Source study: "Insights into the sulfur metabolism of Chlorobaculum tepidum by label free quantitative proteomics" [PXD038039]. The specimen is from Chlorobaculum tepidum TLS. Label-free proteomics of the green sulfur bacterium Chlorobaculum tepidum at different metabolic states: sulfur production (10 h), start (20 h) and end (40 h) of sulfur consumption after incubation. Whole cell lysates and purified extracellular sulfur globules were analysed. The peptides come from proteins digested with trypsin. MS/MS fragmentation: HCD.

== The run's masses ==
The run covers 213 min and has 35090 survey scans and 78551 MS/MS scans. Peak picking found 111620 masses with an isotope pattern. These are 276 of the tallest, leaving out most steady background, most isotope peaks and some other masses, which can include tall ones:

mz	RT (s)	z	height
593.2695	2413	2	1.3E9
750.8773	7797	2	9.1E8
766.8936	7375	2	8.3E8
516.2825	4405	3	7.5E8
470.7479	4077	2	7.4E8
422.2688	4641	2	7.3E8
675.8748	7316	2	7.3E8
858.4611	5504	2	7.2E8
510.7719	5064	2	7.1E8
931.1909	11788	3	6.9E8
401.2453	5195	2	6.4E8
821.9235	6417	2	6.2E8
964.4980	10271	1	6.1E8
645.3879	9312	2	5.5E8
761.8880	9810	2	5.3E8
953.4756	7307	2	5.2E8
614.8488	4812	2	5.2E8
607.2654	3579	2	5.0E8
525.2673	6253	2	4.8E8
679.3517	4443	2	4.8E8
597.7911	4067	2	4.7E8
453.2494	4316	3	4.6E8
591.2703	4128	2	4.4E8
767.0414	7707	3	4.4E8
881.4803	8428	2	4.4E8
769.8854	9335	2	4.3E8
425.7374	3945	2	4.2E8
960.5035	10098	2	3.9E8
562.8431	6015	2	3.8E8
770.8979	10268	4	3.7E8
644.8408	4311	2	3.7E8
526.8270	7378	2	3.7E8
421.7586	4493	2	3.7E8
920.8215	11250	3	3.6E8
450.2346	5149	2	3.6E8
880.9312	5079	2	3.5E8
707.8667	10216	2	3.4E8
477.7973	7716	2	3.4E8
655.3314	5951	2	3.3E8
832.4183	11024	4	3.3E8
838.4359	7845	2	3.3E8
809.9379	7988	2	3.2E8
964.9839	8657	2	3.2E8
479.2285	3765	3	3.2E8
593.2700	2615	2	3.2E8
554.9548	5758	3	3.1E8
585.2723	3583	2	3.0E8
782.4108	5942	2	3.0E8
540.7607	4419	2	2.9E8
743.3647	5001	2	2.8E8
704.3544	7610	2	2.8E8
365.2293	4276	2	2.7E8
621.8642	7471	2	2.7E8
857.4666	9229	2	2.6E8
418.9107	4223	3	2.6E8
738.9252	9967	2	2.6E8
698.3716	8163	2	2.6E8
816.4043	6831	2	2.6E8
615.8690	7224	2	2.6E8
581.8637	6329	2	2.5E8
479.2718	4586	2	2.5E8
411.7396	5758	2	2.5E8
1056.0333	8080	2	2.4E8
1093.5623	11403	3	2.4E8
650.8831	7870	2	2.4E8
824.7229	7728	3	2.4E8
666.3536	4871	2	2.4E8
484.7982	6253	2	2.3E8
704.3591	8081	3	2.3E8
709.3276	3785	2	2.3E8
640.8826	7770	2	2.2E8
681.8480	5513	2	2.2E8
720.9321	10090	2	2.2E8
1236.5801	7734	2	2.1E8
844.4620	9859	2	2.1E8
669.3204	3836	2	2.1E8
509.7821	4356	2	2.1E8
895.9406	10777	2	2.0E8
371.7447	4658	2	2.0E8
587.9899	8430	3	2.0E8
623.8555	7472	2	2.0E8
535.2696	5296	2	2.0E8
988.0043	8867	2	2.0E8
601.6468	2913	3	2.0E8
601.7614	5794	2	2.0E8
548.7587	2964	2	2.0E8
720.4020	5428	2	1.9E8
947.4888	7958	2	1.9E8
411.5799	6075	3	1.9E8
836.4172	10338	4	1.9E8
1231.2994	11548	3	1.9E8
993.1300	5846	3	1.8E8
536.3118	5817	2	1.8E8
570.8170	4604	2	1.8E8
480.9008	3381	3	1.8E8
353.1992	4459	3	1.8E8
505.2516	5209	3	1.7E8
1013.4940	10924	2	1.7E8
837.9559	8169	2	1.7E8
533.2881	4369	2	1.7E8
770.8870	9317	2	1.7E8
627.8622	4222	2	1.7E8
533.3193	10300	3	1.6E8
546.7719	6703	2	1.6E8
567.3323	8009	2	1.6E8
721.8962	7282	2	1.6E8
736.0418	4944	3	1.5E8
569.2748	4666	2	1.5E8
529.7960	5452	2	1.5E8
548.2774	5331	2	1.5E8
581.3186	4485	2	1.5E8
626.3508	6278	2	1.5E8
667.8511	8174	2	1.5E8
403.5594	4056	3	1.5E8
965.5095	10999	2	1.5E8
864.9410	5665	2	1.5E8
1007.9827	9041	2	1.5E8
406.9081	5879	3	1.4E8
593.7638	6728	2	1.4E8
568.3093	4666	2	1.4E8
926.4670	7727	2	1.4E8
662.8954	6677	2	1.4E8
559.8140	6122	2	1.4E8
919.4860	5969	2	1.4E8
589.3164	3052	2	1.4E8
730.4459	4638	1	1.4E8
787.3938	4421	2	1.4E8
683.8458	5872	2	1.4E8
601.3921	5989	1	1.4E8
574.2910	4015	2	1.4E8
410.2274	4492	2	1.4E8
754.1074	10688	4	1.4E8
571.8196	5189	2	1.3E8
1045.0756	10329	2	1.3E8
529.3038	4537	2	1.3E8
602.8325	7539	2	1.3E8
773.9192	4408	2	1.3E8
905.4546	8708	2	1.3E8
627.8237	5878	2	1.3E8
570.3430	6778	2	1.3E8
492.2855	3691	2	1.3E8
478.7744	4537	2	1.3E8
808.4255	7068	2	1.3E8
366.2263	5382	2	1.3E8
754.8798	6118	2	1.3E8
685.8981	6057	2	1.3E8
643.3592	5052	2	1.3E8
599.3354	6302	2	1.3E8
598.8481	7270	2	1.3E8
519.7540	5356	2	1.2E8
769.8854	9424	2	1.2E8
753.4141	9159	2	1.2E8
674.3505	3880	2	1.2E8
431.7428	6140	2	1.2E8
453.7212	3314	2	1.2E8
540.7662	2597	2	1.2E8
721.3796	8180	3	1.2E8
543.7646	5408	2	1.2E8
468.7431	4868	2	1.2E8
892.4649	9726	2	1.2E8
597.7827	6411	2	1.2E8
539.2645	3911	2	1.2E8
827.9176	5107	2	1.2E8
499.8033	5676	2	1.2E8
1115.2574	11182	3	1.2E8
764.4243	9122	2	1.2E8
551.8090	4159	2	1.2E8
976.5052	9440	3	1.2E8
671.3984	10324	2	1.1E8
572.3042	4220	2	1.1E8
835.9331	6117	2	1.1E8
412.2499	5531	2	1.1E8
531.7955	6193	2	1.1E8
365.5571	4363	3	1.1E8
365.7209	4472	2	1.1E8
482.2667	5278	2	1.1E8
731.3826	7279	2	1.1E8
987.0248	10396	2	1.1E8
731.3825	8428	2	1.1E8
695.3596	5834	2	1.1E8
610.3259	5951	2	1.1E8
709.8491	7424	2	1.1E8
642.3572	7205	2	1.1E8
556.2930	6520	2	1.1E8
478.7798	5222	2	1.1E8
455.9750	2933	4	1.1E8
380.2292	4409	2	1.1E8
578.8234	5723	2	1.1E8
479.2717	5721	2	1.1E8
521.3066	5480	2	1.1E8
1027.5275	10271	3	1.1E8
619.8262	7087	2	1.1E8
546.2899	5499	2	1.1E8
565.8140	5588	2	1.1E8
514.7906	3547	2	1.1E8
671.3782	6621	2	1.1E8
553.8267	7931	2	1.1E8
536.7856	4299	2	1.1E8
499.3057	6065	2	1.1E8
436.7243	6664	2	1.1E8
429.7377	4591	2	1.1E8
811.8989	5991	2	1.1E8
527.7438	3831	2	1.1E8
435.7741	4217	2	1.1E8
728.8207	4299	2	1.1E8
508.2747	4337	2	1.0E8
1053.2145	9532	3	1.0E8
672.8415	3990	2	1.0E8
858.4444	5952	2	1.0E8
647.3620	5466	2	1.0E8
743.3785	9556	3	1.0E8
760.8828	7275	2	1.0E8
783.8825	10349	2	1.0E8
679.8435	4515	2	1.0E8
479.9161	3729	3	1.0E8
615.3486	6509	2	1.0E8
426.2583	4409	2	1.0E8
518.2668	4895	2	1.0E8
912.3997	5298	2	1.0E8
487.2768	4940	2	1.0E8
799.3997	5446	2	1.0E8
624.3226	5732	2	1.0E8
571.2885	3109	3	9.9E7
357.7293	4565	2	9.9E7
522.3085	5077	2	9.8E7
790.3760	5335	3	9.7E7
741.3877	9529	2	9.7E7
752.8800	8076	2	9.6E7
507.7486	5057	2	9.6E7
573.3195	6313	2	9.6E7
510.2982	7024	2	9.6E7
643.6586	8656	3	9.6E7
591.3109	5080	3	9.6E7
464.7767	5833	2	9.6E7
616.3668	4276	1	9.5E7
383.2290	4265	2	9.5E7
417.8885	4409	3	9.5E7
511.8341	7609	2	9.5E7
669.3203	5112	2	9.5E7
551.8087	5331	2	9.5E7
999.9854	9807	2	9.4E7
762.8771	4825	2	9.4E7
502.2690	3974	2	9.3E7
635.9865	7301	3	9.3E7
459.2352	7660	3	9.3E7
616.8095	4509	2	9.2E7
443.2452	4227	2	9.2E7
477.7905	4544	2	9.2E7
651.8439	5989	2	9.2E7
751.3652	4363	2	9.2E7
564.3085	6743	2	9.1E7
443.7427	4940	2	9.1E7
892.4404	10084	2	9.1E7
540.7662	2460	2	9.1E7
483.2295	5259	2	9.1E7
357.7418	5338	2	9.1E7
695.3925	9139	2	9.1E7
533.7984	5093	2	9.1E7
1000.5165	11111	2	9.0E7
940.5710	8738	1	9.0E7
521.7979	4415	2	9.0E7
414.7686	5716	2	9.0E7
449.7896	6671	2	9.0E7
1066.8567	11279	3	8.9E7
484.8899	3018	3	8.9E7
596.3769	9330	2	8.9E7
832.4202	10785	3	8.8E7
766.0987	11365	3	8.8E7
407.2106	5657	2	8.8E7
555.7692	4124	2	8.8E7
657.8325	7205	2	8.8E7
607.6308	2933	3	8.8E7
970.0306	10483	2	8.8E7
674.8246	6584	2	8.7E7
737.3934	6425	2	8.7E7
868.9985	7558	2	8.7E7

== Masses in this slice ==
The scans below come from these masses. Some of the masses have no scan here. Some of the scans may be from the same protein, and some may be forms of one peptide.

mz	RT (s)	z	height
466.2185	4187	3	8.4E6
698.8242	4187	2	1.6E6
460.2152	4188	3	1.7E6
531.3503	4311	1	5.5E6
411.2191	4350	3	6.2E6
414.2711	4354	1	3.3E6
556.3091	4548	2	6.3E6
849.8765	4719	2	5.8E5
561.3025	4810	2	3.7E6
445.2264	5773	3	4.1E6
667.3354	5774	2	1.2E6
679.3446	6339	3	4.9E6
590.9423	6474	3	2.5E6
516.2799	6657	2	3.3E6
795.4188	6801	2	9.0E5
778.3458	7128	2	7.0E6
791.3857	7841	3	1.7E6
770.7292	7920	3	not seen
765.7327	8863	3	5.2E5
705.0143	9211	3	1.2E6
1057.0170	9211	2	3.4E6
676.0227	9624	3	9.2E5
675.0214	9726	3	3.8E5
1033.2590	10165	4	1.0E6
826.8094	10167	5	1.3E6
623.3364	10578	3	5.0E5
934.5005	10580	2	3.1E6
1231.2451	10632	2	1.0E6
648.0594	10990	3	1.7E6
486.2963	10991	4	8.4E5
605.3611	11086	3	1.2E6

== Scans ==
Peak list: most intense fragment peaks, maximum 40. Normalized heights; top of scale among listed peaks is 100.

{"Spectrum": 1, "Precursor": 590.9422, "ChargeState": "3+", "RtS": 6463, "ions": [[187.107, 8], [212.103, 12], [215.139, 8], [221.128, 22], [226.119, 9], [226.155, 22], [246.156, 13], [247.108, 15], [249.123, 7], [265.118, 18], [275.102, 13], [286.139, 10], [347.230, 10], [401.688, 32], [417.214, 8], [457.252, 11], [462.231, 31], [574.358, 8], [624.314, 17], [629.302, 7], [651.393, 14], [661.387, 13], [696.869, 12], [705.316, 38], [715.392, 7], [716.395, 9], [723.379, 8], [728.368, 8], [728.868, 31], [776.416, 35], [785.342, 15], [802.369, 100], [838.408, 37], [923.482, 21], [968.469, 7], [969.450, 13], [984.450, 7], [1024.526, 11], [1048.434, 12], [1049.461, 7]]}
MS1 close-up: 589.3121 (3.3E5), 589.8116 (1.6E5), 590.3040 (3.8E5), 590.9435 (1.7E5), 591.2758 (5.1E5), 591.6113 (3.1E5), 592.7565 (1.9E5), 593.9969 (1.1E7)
What each peak is:
246.156  y2 +AR
462.231  y4 +SE
705.316  y6 +NE
802.369  y7 +P
401.688  y7++
1048.434  y9 +DM
624.314  b6
723.379  b7 +V
838.408  b8 +D
969.450  b9 +M
785.342  y7-NH3
212.103  internal PN
Sequence: SKGFGFVDMPNESEAR [high]

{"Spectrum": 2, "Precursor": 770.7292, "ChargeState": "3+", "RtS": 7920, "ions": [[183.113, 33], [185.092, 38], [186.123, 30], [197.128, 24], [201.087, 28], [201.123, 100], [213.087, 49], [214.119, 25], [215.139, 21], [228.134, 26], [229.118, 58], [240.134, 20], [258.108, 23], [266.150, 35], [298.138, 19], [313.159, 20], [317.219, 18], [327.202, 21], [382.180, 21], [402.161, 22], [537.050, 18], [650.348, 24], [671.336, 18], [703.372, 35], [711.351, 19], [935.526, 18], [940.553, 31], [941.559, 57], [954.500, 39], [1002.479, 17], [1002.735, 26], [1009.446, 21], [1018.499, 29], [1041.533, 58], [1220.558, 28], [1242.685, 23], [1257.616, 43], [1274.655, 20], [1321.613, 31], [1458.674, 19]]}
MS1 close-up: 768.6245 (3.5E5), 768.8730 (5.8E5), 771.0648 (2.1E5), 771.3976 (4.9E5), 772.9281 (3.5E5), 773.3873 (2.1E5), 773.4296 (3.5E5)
What each peak is:
703.372  y6
1018.499  y9 +PAM(+15.99)
1220.558  y11 +DS
1321.613  y12 +T
1458.674  y13 +H
1041.533  y19++
229.118  b2 +EV
954.500  y9-CH4SO
201.123  a2
327.202  internal INV
Sequence: EVLINVLAHTDSPAM(+15.99)SQALER [high]

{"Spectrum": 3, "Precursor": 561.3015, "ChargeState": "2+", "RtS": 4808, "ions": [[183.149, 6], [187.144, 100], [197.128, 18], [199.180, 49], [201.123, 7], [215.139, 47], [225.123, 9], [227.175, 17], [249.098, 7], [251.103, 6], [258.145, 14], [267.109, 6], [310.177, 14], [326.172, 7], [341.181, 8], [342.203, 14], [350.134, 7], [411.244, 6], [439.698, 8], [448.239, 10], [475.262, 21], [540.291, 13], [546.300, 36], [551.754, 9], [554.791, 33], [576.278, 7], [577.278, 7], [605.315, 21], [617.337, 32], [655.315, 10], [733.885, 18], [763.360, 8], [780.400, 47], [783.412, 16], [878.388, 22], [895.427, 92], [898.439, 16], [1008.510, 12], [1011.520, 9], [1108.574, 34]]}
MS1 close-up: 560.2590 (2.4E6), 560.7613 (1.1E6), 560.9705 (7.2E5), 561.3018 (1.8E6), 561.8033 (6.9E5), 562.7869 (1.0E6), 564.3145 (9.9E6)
What each peak is:
475.262  y5
546.300  y6 +A
617.337  y7 +A
780.400  y8 +Y
895.427  y9 +D
1008.510  y10 +L
227.175  b2 +LL
342.203  b3 +D
199.180  a2
350.134  internal DYA
Sequence: LLDYAAGSGVR [very high]
Another precursor seems to contribute: TLTGVTPLDKDEHVR (3+, m/z 560.97): b2 215.139, y3 411.244, y4 540.291, y5 655.315, y6 783.412, y7 898.439, y8 1011.520, y9 1108.574

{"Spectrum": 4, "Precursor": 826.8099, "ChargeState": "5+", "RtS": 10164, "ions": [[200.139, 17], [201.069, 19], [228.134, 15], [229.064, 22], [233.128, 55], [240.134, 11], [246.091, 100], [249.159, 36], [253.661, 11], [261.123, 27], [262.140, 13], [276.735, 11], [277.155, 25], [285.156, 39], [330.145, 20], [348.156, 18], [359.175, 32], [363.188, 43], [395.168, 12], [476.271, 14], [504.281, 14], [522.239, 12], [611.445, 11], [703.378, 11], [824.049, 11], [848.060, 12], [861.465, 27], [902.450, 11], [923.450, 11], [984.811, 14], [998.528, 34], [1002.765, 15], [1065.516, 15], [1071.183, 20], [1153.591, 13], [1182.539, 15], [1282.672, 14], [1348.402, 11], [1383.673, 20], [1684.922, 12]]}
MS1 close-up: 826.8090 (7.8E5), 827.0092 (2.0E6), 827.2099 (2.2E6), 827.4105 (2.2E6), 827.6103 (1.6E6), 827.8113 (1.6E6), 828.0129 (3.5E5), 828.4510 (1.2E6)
What each peak is:
262.140  y2 +DK
363.188  y3 +T
476.271  y4 +I
861.465  y8
998.528  y9 +H
1282.672  y12 +GQV
1071.183  y28+++
246.091  b2 +MN
359.175  b3 +I
522.239  b4 +Y
229.064  b2-NH3
902.450  b8-NH3
200.139  internal NI-CO
228.134  internal NI
233.128  internal PY-CO
249.159  internal IY-CO
261.123  internal PY
277.155  internal IY
285.156  internal IGN
330.145  internal PYS-H2O
348.156  internal PYS
504.281  internal NIYI
Sequence: MNIYIGNLPYSVTDEDLRDKFSEFGQVHSANIITDK [high]

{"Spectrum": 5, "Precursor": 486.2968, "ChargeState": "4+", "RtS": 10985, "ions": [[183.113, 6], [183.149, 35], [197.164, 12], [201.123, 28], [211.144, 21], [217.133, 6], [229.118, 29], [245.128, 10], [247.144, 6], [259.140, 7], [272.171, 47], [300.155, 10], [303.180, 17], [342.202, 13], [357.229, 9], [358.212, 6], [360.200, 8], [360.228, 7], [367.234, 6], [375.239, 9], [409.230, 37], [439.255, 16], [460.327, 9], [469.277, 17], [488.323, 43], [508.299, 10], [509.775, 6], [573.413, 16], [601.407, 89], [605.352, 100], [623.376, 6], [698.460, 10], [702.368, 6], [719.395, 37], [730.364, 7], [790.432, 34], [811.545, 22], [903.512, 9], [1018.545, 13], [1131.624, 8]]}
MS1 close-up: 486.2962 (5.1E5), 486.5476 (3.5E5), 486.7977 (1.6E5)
What each peak is:
272.171  y2 +PR
409.230  y3 +H
508.299  y4 +V
605.352  y5 +P
303.180  y5++
719.395  y6 +N
360.200  y6++
790.432  y7 +A
903.512  y8 +L
1018.545  y9 +D
509.775  y9++
1131.624  y10 +L
375.239  b3 +KFV
488.323  b4 +L
601.407  b5 +I
698.460  b6 +P
811.545  b7 +L
702.368  y6-NH3
357.229  b3-H2O
358.212  b3-NH3
460.327  a4
573.413  a5
183.149  internal IP-CO
201.123  internal LD-CO
211.144  internal IP
229.118  internal LD
247.144  internal FV
300.155  internal DLA
342.202  internal LLD
360.228  internal FVL
439.255  internal PLLD
623.376  internal PLLDLA
Sequence: KFVLIPLLDLANPVHPR [very high]

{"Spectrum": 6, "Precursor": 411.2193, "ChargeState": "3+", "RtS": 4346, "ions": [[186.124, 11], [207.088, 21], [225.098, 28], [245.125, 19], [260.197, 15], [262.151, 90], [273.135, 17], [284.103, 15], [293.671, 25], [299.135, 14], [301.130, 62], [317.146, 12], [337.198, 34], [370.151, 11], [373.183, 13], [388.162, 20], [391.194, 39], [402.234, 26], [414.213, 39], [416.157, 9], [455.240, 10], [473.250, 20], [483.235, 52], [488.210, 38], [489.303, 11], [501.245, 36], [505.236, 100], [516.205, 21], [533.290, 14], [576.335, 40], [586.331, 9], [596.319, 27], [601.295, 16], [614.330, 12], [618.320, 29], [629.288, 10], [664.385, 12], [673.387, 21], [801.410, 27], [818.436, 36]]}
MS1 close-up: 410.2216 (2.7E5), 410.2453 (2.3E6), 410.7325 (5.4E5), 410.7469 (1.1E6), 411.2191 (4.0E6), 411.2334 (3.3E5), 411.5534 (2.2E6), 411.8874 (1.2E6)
What each peak is:
262.151  y2 +SR
391.194  y3 +E
505.236  y4 +N
618.320  y5 +L
818.436  y7 +SI
414.213  b3 +IYH
501.245  b4 +S
614.330  b5 +I
245.125  y2-NH3
373.183  y3-H2O
488.210  y4-NH3
601.295  y5-NH3
801.410  y7-NH3
483.235  b4-H2O
596.319  b5-H2O
473.250  a4
586.331  a5
207.088  internal HS-H2O
225.098  internal HS
273.135  internal YH-CO
301.130  internal YH
370.151  internal YHS-H2O
388.162  internal YHS
Sequence: IYHSILNESR [very high]

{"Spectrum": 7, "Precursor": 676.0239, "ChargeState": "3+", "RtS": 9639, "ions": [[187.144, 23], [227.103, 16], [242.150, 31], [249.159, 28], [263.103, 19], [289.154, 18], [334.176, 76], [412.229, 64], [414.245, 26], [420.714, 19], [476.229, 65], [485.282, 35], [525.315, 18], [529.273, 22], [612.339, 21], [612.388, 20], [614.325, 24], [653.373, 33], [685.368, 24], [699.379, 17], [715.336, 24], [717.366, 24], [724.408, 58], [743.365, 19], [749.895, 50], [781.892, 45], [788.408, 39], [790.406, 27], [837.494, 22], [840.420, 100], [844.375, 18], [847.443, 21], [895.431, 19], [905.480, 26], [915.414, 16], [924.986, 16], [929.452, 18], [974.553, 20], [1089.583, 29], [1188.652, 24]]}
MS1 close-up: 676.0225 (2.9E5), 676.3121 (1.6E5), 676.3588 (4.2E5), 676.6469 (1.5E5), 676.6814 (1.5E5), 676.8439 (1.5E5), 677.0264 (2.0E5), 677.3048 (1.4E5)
What each peak is:
476.229  y4
717.366  y6 +QL
788.408  y7 +A
790.406  y14++
334.176  b3 +LGY
412.229  y4-CH4SO
525.315  y5-CH4SO
653.373  y6-CH4SO
724.408  y7-CH4SO
837.494  y8-CH4SO
974.553  y9-CH4SO
1089.583  y10-CH4SO
1188.652  y11-CH4SO
781.892  y14-NH3++
685.368  b6-H2O
Sequence: LGYLQQAVDHLAQLPGM(+15.99)R [high]

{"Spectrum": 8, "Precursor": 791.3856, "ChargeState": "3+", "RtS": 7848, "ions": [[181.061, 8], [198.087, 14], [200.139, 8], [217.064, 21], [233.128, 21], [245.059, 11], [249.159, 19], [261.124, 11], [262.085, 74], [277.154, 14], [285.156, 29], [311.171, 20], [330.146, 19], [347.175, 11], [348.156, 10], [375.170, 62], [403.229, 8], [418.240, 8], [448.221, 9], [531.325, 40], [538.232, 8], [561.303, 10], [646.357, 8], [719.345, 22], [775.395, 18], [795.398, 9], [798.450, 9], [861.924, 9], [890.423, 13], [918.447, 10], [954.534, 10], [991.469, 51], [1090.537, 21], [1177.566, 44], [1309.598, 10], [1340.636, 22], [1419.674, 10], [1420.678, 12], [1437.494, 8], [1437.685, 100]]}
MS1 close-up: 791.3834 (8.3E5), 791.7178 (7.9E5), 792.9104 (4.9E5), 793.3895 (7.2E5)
What each peak is:
418.240  y3 +RDK
531.325  y4 +L
646.357  y5 +D
775.395  y6 +E
890.423  y7 +D
991.469  y8 +T
1090.537  y9 +V
1177.566  y10 +S
1340.636  y11 +Y
1437.685  y12 +P
719.345  y12++
262.085  b2 +M(+15.99)N
375.170  b3 +I
538.232  b4 +Y
1419.674  y12-H2O
198.087  b2-CH4SO
245.059  b2-NH3
311.171  b3-CH4SO
918.447  b8-NH3
347.175  a3
233.128  internal PY-CO
249.159  internal IY-CO
261.124  internal PY
277.154  internal IY
285.156  internal IGN
330.146  internal PYS-H2O
348.156  internal PYS
448.221  internal YIGN
1420.678  y12-H2O 13C
Sequence: M(+15.99)NIYIGNLPYSVTDEDLRDK [very high]

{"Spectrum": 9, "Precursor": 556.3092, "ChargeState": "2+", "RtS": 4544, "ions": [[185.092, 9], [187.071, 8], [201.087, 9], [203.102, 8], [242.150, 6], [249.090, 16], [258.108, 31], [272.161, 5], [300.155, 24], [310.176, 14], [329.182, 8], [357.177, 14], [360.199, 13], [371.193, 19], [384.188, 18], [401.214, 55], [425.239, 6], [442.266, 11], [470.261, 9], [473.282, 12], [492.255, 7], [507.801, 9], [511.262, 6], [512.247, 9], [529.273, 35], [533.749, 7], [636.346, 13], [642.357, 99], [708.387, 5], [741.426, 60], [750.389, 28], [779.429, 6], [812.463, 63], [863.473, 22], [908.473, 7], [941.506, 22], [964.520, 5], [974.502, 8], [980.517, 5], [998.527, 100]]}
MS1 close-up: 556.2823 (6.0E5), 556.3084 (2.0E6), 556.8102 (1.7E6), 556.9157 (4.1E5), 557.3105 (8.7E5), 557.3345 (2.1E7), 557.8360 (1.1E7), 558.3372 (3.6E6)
What each peak is:
401.214  y3 +PER
529.273  y4 +Q
642.357  y5 +L
741.426  y6 +V
812.463  y7 +A
941.506  y8 +E
998.527  y9 +G
300.155  b3 +IGE
371.193  b4 +A
470.261  b5 +V
384.188  y3-NH3
511.262  y4-H2O
512.247  y4-NH3
980.517  y9-H2O
272.161  a3
442.266  a5
187.071  internal GE
201.087  internal EA
242.150  internal LQ
258.108  internal GEA
357.177  internal GEAV
Sequence: IGEAVLQPER [very high]

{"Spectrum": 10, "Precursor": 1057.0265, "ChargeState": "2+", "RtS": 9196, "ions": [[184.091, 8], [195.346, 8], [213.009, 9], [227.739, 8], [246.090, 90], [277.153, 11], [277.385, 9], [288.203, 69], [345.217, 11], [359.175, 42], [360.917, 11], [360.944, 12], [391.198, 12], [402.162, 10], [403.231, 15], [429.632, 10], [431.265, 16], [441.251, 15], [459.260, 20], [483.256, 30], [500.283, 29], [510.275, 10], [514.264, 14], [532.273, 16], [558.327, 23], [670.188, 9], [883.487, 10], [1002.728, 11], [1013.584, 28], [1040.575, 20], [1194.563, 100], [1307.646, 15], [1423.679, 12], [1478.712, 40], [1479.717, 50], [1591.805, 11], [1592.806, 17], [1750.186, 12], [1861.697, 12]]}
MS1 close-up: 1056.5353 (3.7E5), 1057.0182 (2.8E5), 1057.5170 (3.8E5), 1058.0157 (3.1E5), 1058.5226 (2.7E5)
What each peak is:
288.203  y2 +LR
403.231  y3 +D
532.273  y4 +E
1194.563  y10
1307.646  y11 +L
1478.712  y13 +GN
1591.805  y14 +I
246.090  b2 +MN
359.175  b3 +I
514.264  y4-H2O
277.153  internal IY
391.198  internal NIY
1479.717  y13 13C
1592.806  y14 13C
Sequence: MNIYIGNLPYSVTDEDLR [high]

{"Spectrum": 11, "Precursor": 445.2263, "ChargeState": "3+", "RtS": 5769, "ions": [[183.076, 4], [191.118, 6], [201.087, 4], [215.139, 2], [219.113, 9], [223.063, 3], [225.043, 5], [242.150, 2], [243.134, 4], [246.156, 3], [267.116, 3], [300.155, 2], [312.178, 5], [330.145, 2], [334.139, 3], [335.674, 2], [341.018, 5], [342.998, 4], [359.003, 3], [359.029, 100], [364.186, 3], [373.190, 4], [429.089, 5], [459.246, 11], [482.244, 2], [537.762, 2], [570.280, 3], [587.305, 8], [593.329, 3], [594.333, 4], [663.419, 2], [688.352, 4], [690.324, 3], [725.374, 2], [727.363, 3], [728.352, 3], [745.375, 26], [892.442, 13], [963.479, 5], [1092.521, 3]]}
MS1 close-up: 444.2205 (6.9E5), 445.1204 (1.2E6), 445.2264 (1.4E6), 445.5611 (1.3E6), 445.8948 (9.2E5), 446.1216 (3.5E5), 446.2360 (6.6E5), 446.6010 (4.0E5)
What each peak is:
312.178  y2 +HR
459.246  y3 +F
587.305  y4 +Q
688.352  y5 +T
745.375  y6 +G
373.190  y6++
892.442  y7 +F
963.479  y8 +A
482.244  y8++
1092.521  y9 +E
242.150  b3 +AGI
570.280  y4-NH3
335.674  y5-H2O++
727.363  y6-H2O
728.352  y6-NH3
364.186  y6-H2O++
537.762  y9-H2O++
300.155  internal GIE
Sequence: AGIEAFGTQFHR [very high]

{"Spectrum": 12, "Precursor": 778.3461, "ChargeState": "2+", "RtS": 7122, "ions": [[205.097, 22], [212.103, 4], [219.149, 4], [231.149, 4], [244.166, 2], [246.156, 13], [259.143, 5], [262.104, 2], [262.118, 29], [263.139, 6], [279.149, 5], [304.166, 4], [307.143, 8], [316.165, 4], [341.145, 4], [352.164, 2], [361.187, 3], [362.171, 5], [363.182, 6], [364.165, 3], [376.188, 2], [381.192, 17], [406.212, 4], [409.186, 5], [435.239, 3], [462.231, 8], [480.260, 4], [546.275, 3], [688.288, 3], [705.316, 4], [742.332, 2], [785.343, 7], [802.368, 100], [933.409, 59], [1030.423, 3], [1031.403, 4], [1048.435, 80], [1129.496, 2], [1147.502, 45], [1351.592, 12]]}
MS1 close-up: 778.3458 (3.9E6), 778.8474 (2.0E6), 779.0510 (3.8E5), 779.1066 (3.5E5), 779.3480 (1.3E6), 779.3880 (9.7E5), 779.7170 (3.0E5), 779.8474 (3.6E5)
Compared with scan 1, the neutral mass is about 215.13 Da lighter. Shared peaks include scan 1's y2, y4, y6, y7 and y9. Shifted by that mass: scan 1's b6 to 409.186 (b4 here).
What each peak is:
246.156  y2 +AR
462.231  y4 +SE
705.316  y6 +NE
802.368  y7 +P
933.409  y8 +M
1048.435  y9 +D
1147.502  y10 +V
1351.592  y12 +GF
205.097  b2 +GF
262.118  b3 +G
409.186  b4 +F
688.288  y6-NH3
785.343  y7-NH3
1030.423  y9-H2O
1031.403  y9-NH3
1129.496  y10-H2O
381.192  a4
212.103  internal PN
304.166  internal GFV
341.145  internal PNE
352.164  internal FGF
362.171  internal FVD
Sequence: GFGFVDMPNESEAR [very high]

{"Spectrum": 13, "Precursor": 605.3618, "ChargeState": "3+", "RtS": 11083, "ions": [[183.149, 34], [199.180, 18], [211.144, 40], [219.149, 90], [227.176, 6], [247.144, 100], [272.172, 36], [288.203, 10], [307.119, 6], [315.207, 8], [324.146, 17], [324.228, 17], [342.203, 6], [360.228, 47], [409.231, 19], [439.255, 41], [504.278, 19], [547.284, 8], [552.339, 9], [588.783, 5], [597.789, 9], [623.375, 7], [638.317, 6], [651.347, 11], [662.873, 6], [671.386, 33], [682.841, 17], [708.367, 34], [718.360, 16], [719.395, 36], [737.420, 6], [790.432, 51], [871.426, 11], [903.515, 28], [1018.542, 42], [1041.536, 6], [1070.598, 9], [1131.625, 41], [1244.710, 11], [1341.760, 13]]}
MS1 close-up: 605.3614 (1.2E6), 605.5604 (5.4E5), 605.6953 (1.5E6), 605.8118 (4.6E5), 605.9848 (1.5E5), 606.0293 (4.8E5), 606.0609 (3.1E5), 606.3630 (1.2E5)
Compared with scan 5, the neutral mass is about 128.09 Da lighter. Shared peaks include scan 5's y2, y3, y6, y7, y8, y9 and y10. Moved by the same mass: scan 5's b3 to 247.144 (b2 here), b4 to 360.228 (b3 here).
What each peak is:
272.172  y2 +PR
409.231  y3 +H
719.395  y6 +NPV
790.432  y7 +A
903.515  y8 +L
1018.542  y9 +D
1131.625  y10 +L
1244.710  y11 +L
1341.760  y12 +P
671.386  y12++
247.144  b2 +FV
360.228  b3 +L
662.873  y12-NH3++
219.149  a2
183.149  internal IP-CO
199.180  internal LI-CO
211.144  internal IP
227.176  internal LI
324.228  internal LIP
342.203  internal LLD
439.255  internal PLLD
552.339  internal PLLDL
623.375  internal PLLDLA
Sequence: FVLIPLLDLANPVHPR [very high]

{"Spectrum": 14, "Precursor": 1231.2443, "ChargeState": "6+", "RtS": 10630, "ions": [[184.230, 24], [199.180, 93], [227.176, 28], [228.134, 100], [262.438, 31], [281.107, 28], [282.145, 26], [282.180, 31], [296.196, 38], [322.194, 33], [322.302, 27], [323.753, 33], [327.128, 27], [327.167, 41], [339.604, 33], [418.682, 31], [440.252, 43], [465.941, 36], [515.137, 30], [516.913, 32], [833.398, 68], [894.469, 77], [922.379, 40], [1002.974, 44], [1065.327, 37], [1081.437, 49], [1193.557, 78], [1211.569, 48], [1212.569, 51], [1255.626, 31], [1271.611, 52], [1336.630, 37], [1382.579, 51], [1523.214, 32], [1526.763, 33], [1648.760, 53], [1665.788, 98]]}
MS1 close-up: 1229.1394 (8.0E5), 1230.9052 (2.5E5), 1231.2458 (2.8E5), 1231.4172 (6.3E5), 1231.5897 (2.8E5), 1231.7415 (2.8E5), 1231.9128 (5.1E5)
What each peak is: none made
Sequence: no confident match

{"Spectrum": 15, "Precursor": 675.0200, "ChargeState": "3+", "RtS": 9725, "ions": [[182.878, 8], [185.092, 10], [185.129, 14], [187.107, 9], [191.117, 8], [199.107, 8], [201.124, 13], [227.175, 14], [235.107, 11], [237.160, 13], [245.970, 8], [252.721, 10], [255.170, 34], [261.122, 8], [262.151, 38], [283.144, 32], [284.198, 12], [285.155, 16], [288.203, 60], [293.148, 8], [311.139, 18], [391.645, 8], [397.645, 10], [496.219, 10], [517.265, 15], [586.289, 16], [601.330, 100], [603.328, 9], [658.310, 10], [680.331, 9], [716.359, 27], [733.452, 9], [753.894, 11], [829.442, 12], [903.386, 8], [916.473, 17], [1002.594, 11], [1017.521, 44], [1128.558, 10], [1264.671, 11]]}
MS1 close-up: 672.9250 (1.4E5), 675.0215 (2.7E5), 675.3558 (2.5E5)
What each peak is:
288.203  y2 +LR
601.330  y5 +PTD
716.359  y6 +D
829.442  y7 +L
916.473  y8 +S
1017.521  y9 +T
311.139  b2 +YF
496.219  b4 +NA
1128.558  y10-NH3
283.144  a2
185.129  internal IA
199.107  internal PT
201.124  internal SL
284.198  internal AVI
285.155  internal NAV
Sequence: YFNAVIAVQTSLDPTDLR [high]

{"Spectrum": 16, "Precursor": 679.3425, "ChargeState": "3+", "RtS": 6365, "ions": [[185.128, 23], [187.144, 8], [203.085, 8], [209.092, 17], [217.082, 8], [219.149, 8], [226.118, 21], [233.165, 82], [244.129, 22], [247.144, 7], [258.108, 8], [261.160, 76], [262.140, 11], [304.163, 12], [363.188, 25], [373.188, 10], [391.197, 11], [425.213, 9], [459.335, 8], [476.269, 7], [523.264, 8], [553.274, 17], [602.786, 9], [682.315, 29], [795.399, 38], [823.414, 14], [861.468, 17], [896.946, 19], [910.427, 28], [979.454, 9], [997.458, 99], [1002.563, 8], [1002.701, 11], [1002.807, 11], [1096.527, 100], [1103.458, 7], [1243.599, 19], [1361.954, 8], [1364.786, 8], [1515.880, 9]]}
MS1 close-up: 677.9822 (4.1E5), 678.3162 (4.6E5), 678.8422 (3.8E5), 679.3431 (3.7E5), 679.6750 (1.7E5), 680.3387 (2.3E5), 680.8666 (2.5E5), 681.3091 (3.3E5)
Relative to scan 4, this peptide measures about 2094.01 Da lighter. Recurring here: scan 4's y2, y3, y4 and y8.
What each peak is:
262.140  y2 +DK
363.188  y3 +T
476.269  y4 +I
861.468  y8
823.414  y15++
896.946  y16++ +F
244.129  b2 +DK
391.197  b3 +F
226.118  b2-H2O
373.188  b3-H2O
Sequence: DKFSEFGQVHSANIITDK [high]
Another precursor seems to contribute: IFVSDIEQSYR (2+, m/z 678.84): b2 261.160, y3 425.213, y4 553.274, y5 682.315, y6 795.399, y7 910.427, y8 997.458, y9 1096.527, y10 1243.599

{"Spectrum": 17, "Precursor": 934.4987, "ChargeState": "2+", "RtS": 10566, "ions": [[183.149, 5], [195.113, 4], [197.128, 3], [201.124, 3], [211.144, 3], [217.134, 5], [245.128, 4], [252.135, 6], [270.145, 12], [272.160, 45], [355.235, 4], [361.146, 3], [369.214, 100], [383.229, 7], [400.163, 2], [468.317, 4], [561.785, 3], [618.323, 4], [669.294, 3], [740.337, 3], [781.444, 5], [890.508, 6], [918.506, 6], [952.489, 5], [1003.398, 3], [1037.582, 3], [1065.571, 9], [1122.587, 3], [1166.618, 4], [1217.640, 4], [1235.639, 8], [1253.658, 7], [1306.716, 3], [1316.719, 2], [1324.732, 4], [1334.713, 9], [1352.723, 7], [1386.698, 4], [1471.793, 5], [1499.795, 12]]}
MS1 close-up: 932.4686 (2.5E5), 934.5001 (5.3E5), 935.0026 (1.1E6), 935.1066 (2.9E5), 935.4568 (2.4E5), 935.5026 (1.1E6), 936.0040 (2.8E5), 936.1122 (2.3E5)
What each peak is:
272.160  y3 +PGV
369.214  y4 +P
211.144  b2 +LP
383.229  b4 +TA
781.444  b8
918.506  b9 +H
1065.571  b10 +F
1166.618  b11 +T
1253.658  b12 +S
1352.723  b13 +V
1499.795  b14 +F
1235.639  b12-H2O
618.323  b12-H2O++
1334.713  b13-H2O
183.149  a2
355.235  a4
890.508  a9
1037.582  a10
1324.732  a13
1471.793  a14
195.113  internal PP
217.134  internal FP-CO
245.128  internal FP
252.135  internal PPG
270.145  internal PTA
400.163  internal DHF
Sequence: LPTALGIDHFTSVFPPGV [very high]

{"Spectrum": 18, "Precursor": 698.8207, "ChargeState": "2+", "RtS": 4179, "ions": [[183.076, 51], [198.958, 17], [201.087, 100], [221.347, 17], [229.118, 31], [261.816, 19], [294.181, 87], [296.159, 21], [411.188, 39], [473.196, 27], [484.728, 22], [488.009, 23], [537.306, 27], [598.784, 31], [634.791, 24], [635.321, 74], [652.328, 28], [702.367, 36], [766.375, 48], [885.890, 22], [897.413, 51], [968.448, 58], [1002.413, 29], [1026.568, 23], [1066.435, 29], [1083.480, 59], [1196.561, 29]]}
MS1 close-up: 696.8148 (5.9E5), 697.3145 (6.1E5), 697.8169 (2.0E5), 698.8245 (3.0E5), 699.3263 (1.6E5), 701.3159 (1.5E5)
What each peak is:
294.181  y2 +FK
537.306  y4 +KD
652.328  y5 +D
766.375  y6 +N
897.413  y7 +M
968.448  y8 +A
484.728  y8++
1083.480  y9 +D
1196.561  y10 +I
598.784  y10++
201.087  b2 +EA
183.076  b2-H2O
296.159  b3-H2O
411.188  b4-H2O
229.118  internal ID
473.196  internal NDKD
Sequence: EAIDAMNDKDFK [high]

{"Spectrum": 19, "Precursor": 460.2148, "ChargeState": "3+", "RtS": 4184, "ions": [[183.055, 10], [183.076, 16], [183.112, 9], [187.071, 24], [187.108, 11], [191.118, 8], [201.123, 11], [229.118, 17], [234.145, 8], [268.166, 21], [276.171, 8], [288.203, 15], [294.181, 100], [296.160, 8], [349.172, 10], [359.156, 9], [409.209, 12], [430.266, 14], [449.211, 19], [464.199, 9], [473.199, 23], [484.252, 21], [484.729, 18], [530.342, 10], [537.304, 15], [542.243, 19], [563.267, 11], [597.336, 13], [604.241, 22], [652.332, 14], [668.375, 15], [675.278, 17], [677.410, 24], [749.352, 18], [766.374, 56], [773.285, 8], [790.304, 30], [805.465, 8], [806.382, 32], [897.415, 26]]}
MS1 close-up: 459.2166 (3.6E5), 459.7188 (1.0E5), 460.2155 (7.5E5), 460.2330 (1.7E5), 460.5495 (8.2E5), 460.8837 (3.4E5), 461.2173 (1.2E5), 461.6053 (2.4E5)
Compared with scan 18, the neutral mass is about 18.00 Da lighter. The peaks in common include scan 18's y2, y4, y5, y6, y7 and y8++. Shifted by that mass: scan 18's b2 to 183.076.
What each peak is:
294.181  y2 +FK
409.209  y3 +D
537.304  y4 +K
652.332  y5 +D
766.374  y6 +N
897.415  y7 +M
449.211  y7++
484.729  y8++ +A
542.243  y9++ +D
183.076  b2 +(-18.01)-EA
296.160  b3 +I
276.171  y2-H2O
749.352  y6-NH3
268.166  a3
187.071  internal DA
201.123  internal ID-CO
229.118  internal ID
359.156  internal DKD
473.199  internal NDKD
Sequence: (-18.01)-EAIDAMNDKDFK [moderate]

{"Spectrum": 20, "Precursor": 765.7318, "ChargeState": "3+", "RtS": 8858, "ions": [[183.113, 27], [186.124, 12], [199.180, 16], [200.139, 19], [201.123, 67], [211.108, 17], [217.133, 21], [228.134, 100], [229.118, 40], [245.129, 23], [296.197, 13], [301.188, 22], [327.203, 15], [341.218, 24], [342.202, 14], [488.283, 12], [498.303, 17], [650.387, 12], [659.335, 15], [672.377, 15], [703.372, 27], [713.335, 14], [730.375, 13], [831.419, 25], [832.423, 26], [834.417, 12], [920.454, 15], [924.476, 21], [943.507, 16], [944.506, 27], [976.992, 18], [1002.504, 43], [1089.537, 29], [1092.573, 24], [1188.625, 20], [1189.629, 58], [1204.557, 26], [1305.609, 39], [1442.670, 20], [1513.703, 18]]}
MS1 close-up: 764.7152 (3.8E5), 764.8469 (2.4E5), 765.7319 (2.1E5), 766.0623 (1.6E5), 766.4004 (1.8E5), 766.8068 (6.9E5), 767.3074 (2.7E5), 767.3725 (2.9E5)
What each peak is:
488.283  y4
703.372  y6 +SQ
834.417  y7 +M
1002.504  y9 +PA
1089.537  y10 +S
1204.557  y11 +D
1305.609  y12 +T
1442.670  y13 +H
1513.703  y14 +A
920.454  y17++ +NVL
976.992  y18++ +I
229.118  b2 +EV
342.202  b3 +L
211.108  b2-H2O
650.387  b6-H2O
1188.625  b11-NH3
831.419  b16-NH3++
201.123  a2
200.139  internal IN-CO
228.134  internal IN
327.203  internal INV
341.218  internal LIN
1189.629  b11-NH3 13C
Sequence: EVLINVLAHTDSPAMSQALER isolated at M+1 [very high]

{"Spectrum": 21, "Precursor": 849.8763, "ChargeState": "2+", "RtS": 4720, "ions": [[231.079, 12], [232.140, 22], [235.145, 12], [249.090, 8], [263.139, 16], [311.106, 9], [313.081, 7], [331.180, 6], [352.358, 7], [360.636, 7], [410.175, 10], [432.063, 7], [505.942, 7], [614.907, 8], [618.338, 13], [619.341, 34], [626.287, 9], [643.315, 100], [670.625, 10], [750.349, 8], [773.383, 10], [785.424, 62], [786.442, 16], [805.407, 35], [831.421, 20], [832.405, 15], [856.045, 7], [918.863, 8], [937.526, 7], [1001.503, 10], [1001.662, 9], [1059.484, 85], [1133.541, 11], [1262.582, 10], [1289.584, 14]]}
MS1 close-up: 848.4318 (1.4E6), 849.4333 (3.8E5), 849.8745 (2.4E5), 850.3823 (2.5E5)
What each peak is:
643.315  y5
1059.484  y9
1289.584  y11 +TE
263.139  b2 +VY
410.175  b3 +M(+15.99)
626.287  y5-NH3
235.145  a2
Sequence: VYM(+15.99)TEPFGDPNQER [high]

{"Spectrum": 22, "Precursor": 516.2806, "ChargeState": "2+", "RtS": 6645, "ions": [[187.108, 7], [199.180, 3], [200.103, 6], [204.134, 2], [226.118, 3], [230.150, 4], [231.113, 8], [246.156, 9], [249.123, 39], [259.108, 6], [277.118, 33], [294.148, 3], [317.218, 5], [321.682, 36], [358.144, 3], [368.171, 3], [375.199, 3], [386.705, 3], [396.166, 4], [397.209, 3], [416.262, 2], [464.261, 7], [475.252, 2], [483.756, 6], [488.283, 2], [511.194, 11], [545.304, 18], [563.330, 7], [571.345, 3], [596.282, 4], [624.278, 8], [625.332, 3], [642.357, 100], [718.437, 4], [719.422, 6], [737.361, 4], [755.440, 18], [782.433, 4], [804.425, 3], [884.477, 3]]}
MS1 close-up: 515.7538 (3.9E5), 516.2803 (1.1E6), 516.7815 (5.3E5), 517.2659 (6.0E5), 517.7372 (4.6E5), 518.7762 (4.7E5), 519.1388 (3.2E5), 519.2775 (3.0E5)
What each peak is:
246.156  y2 +AR
375.199  y3 +E
488.283  y4 +L
545.304  y5 +G
642.357  y6 +P
321.682  y6++
755.440  y7 +L
277.118  b2 +EF
625.332  y6-NH3
259.108  b2-H2O
249.123  a2
397.209  internal PGLE
Sequence: EFLPGLEAR [very high]

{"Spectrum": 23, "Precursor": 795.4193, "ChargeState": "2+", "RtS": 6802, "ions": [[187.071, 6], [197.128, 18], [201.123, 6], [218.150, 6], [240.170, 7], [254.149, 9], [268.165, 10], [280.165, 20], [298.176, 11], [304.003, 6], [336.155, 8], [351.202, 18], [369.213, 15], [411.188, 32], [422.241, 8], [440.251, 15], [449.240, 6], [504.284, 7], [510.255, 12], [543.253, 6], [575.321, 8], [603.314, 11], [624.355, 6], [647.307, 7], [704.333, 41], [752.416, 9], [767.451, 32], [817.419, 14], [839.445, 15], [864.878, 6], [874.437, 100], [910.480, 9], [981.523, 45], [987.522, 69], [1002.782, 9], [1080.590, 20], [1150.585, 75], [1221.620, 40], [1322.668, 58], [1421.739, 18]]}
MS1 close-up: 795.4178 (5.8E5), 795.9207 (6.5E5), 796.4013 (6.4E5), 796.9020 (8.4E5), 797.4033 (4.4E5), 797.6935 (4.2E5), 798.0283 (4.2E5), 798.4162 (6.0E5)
What each peak is:
647.307  y6
704.333  y7 +G
817.419  y8 +I
874.437  y9 +G
987.522  y10 +I
1150.585  y11 +Y
1221.620  y12 +A
1322.668  y13 +T
1421.739  y14 +V
268.165  b3 +APV
369.213  b4 +T
440.251  b5 +A
603.314  b6 +Y
543.253  y5-NH3
351.202  b4-H2O
422.241  b5-H2O
240.170  a3
575.321  a6
197.128  internal PV
201.123  internal VT
280.165  internal PVT-H2O
298.176  internal PVT
336.155  internal TAY
449.240  internal TAYI
Sequence: APVTAYIGIGSNVGDR [very high]

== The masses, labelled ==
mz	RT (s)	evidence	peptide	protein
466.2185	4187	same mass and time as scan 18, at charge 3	EAIDAMNDKDFK	RNA-binding protein (Q8KG36)
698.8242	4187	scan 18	EAIDAMNDKDFK	RNA-binding protein (Q8KG36)
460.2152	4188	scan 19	(-18.01)-EAIDAMNDKDFK (uncertain)	RNA-binding protein (Q8KG36), if the peptide is right
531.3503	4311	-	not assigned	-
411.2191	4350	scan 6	IYHSILNESR	chorismate mutase (Q8KAD9)
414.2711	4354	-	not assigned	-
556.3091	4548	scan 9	IGEAVLQPER	chorismate mutase (Q8KAD9)
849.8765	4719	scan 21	VYM(+15.99)TEPFGDPNQER	folK
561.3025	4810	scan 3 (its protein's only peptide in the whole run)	LLDYAAGSGVR	Glycosyl transferase (Q8KFU7) (rests on one peptide)
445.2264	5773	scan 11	AGIEAFGTQFHR	Bacillithiol biosynthesis deacetylase BshB1 (H2VFJ3)
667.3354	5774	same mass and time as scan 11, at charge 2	AGIEAFGTQFHR	Bacillithiol biosynthesis deacetylase BshB1 (H2VFJ3)
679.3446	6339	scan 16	DKFSEFGQVHSANIITDK	RNA-binding protein (Q8KG36)
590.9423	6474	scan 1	SKGFGFVDMPNESEAR	RNA-binding protein (Q8KG36)
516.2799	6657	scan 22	EFLPGLEAR	Bacillithiol biosynthesis deacetylase BshB1 (H2VFJ3)
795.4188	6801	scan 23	APVTAYIGIGSNVGDR	folK
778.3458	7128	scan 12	GFGFVDMPNESEAR	RNA-binding protein (Q8KG36)
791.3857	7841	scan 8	M(+15.99)NIYIGNLPYSVTDEDLRDK	RNA-binding protein (Q8KG36)
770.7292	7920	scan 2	EVLINVLAHTDSPAM(+15.99)SQALER	chorismate mutase (Q8KAD9)
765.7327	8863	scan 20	EVLINVLAHTDSPAMSQALER isolated at M+1	chorismate mutase (Q8KAD9)
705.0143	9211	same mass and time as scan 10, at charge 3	MNIYIGNLPYSVTDEDLR	RNA-binding protein (Q8KG36)
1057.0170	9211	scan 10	MNIYIGNLPYSVTDEDLR	RNA-binding protein (Q8KG36)
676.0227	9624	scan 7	LGYLQQAVDHLAQLPGM(+15.99)R	folK
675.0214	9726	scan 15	YFNAVIAVQTSLDPTDLR	folK
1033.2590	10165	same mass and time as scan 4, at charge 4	MNIYIGNLPYSVTDEDLRDKFSEFGQVHSANIITDK	RNA-binding protein (Q8KG36)
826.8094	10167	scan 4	MNIYIGNLPYSVTDEDLRDKFSEFGQVHSANIITDK	RNA-binding protein (Q8KG36)
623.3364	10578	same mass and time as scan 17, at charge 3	LPTALGIDHFTSVFPPGV	Bacillithiol biosynthesis deacetylase BshB1 (H2VFJ3)
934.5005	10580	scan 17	LPTALGIDHFTSVFPPGV	Bacillithiol biosynthesis deacetylase BshB1 (H2VFJ3)
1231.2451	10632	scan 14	not assigned	-
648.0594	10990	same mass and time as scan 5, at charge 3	KFVLIPLLDLANPVHPR	folK
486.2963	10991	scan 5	KFVLIPLLDLANPVHPR	folK
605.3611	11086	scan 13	FVLIPLLDLANPVHPR	folK

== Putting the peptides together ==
- Scans 1, 4, 8, 10, 12, 16 and 18: 7 peptides of RNA-binding protein (CT0132, Q8KG36). These scans cover residues 1-36 and 41-68 of its 90 residues. Scan 19 may belong here too.
- Scans 2, 6, 9 and 20: 3 peptides of chorismate mutase (CT2224, Q8KAD9). These scans cover residues 50-59 and 62-92 of its 108 residues.
- Scans 5, 7, 13, 15, 21 and 23: 6 peptides of 2-amino-4-hydroxy-6-hydroxymethyldihydropteridine pyrophosphokinase (folK, Q8KB53). These scans cover residues 2-35, 42-73 and 125-141 of its 171 residues.
- Scans 11, 17 and 22: 3 peptides of Bacillithiol biosynthesis deacetylase BshB1 (CT1419, H2VFJ3). These scans cover residues 181-192, 207-215 and 233-250 of its 250 residues.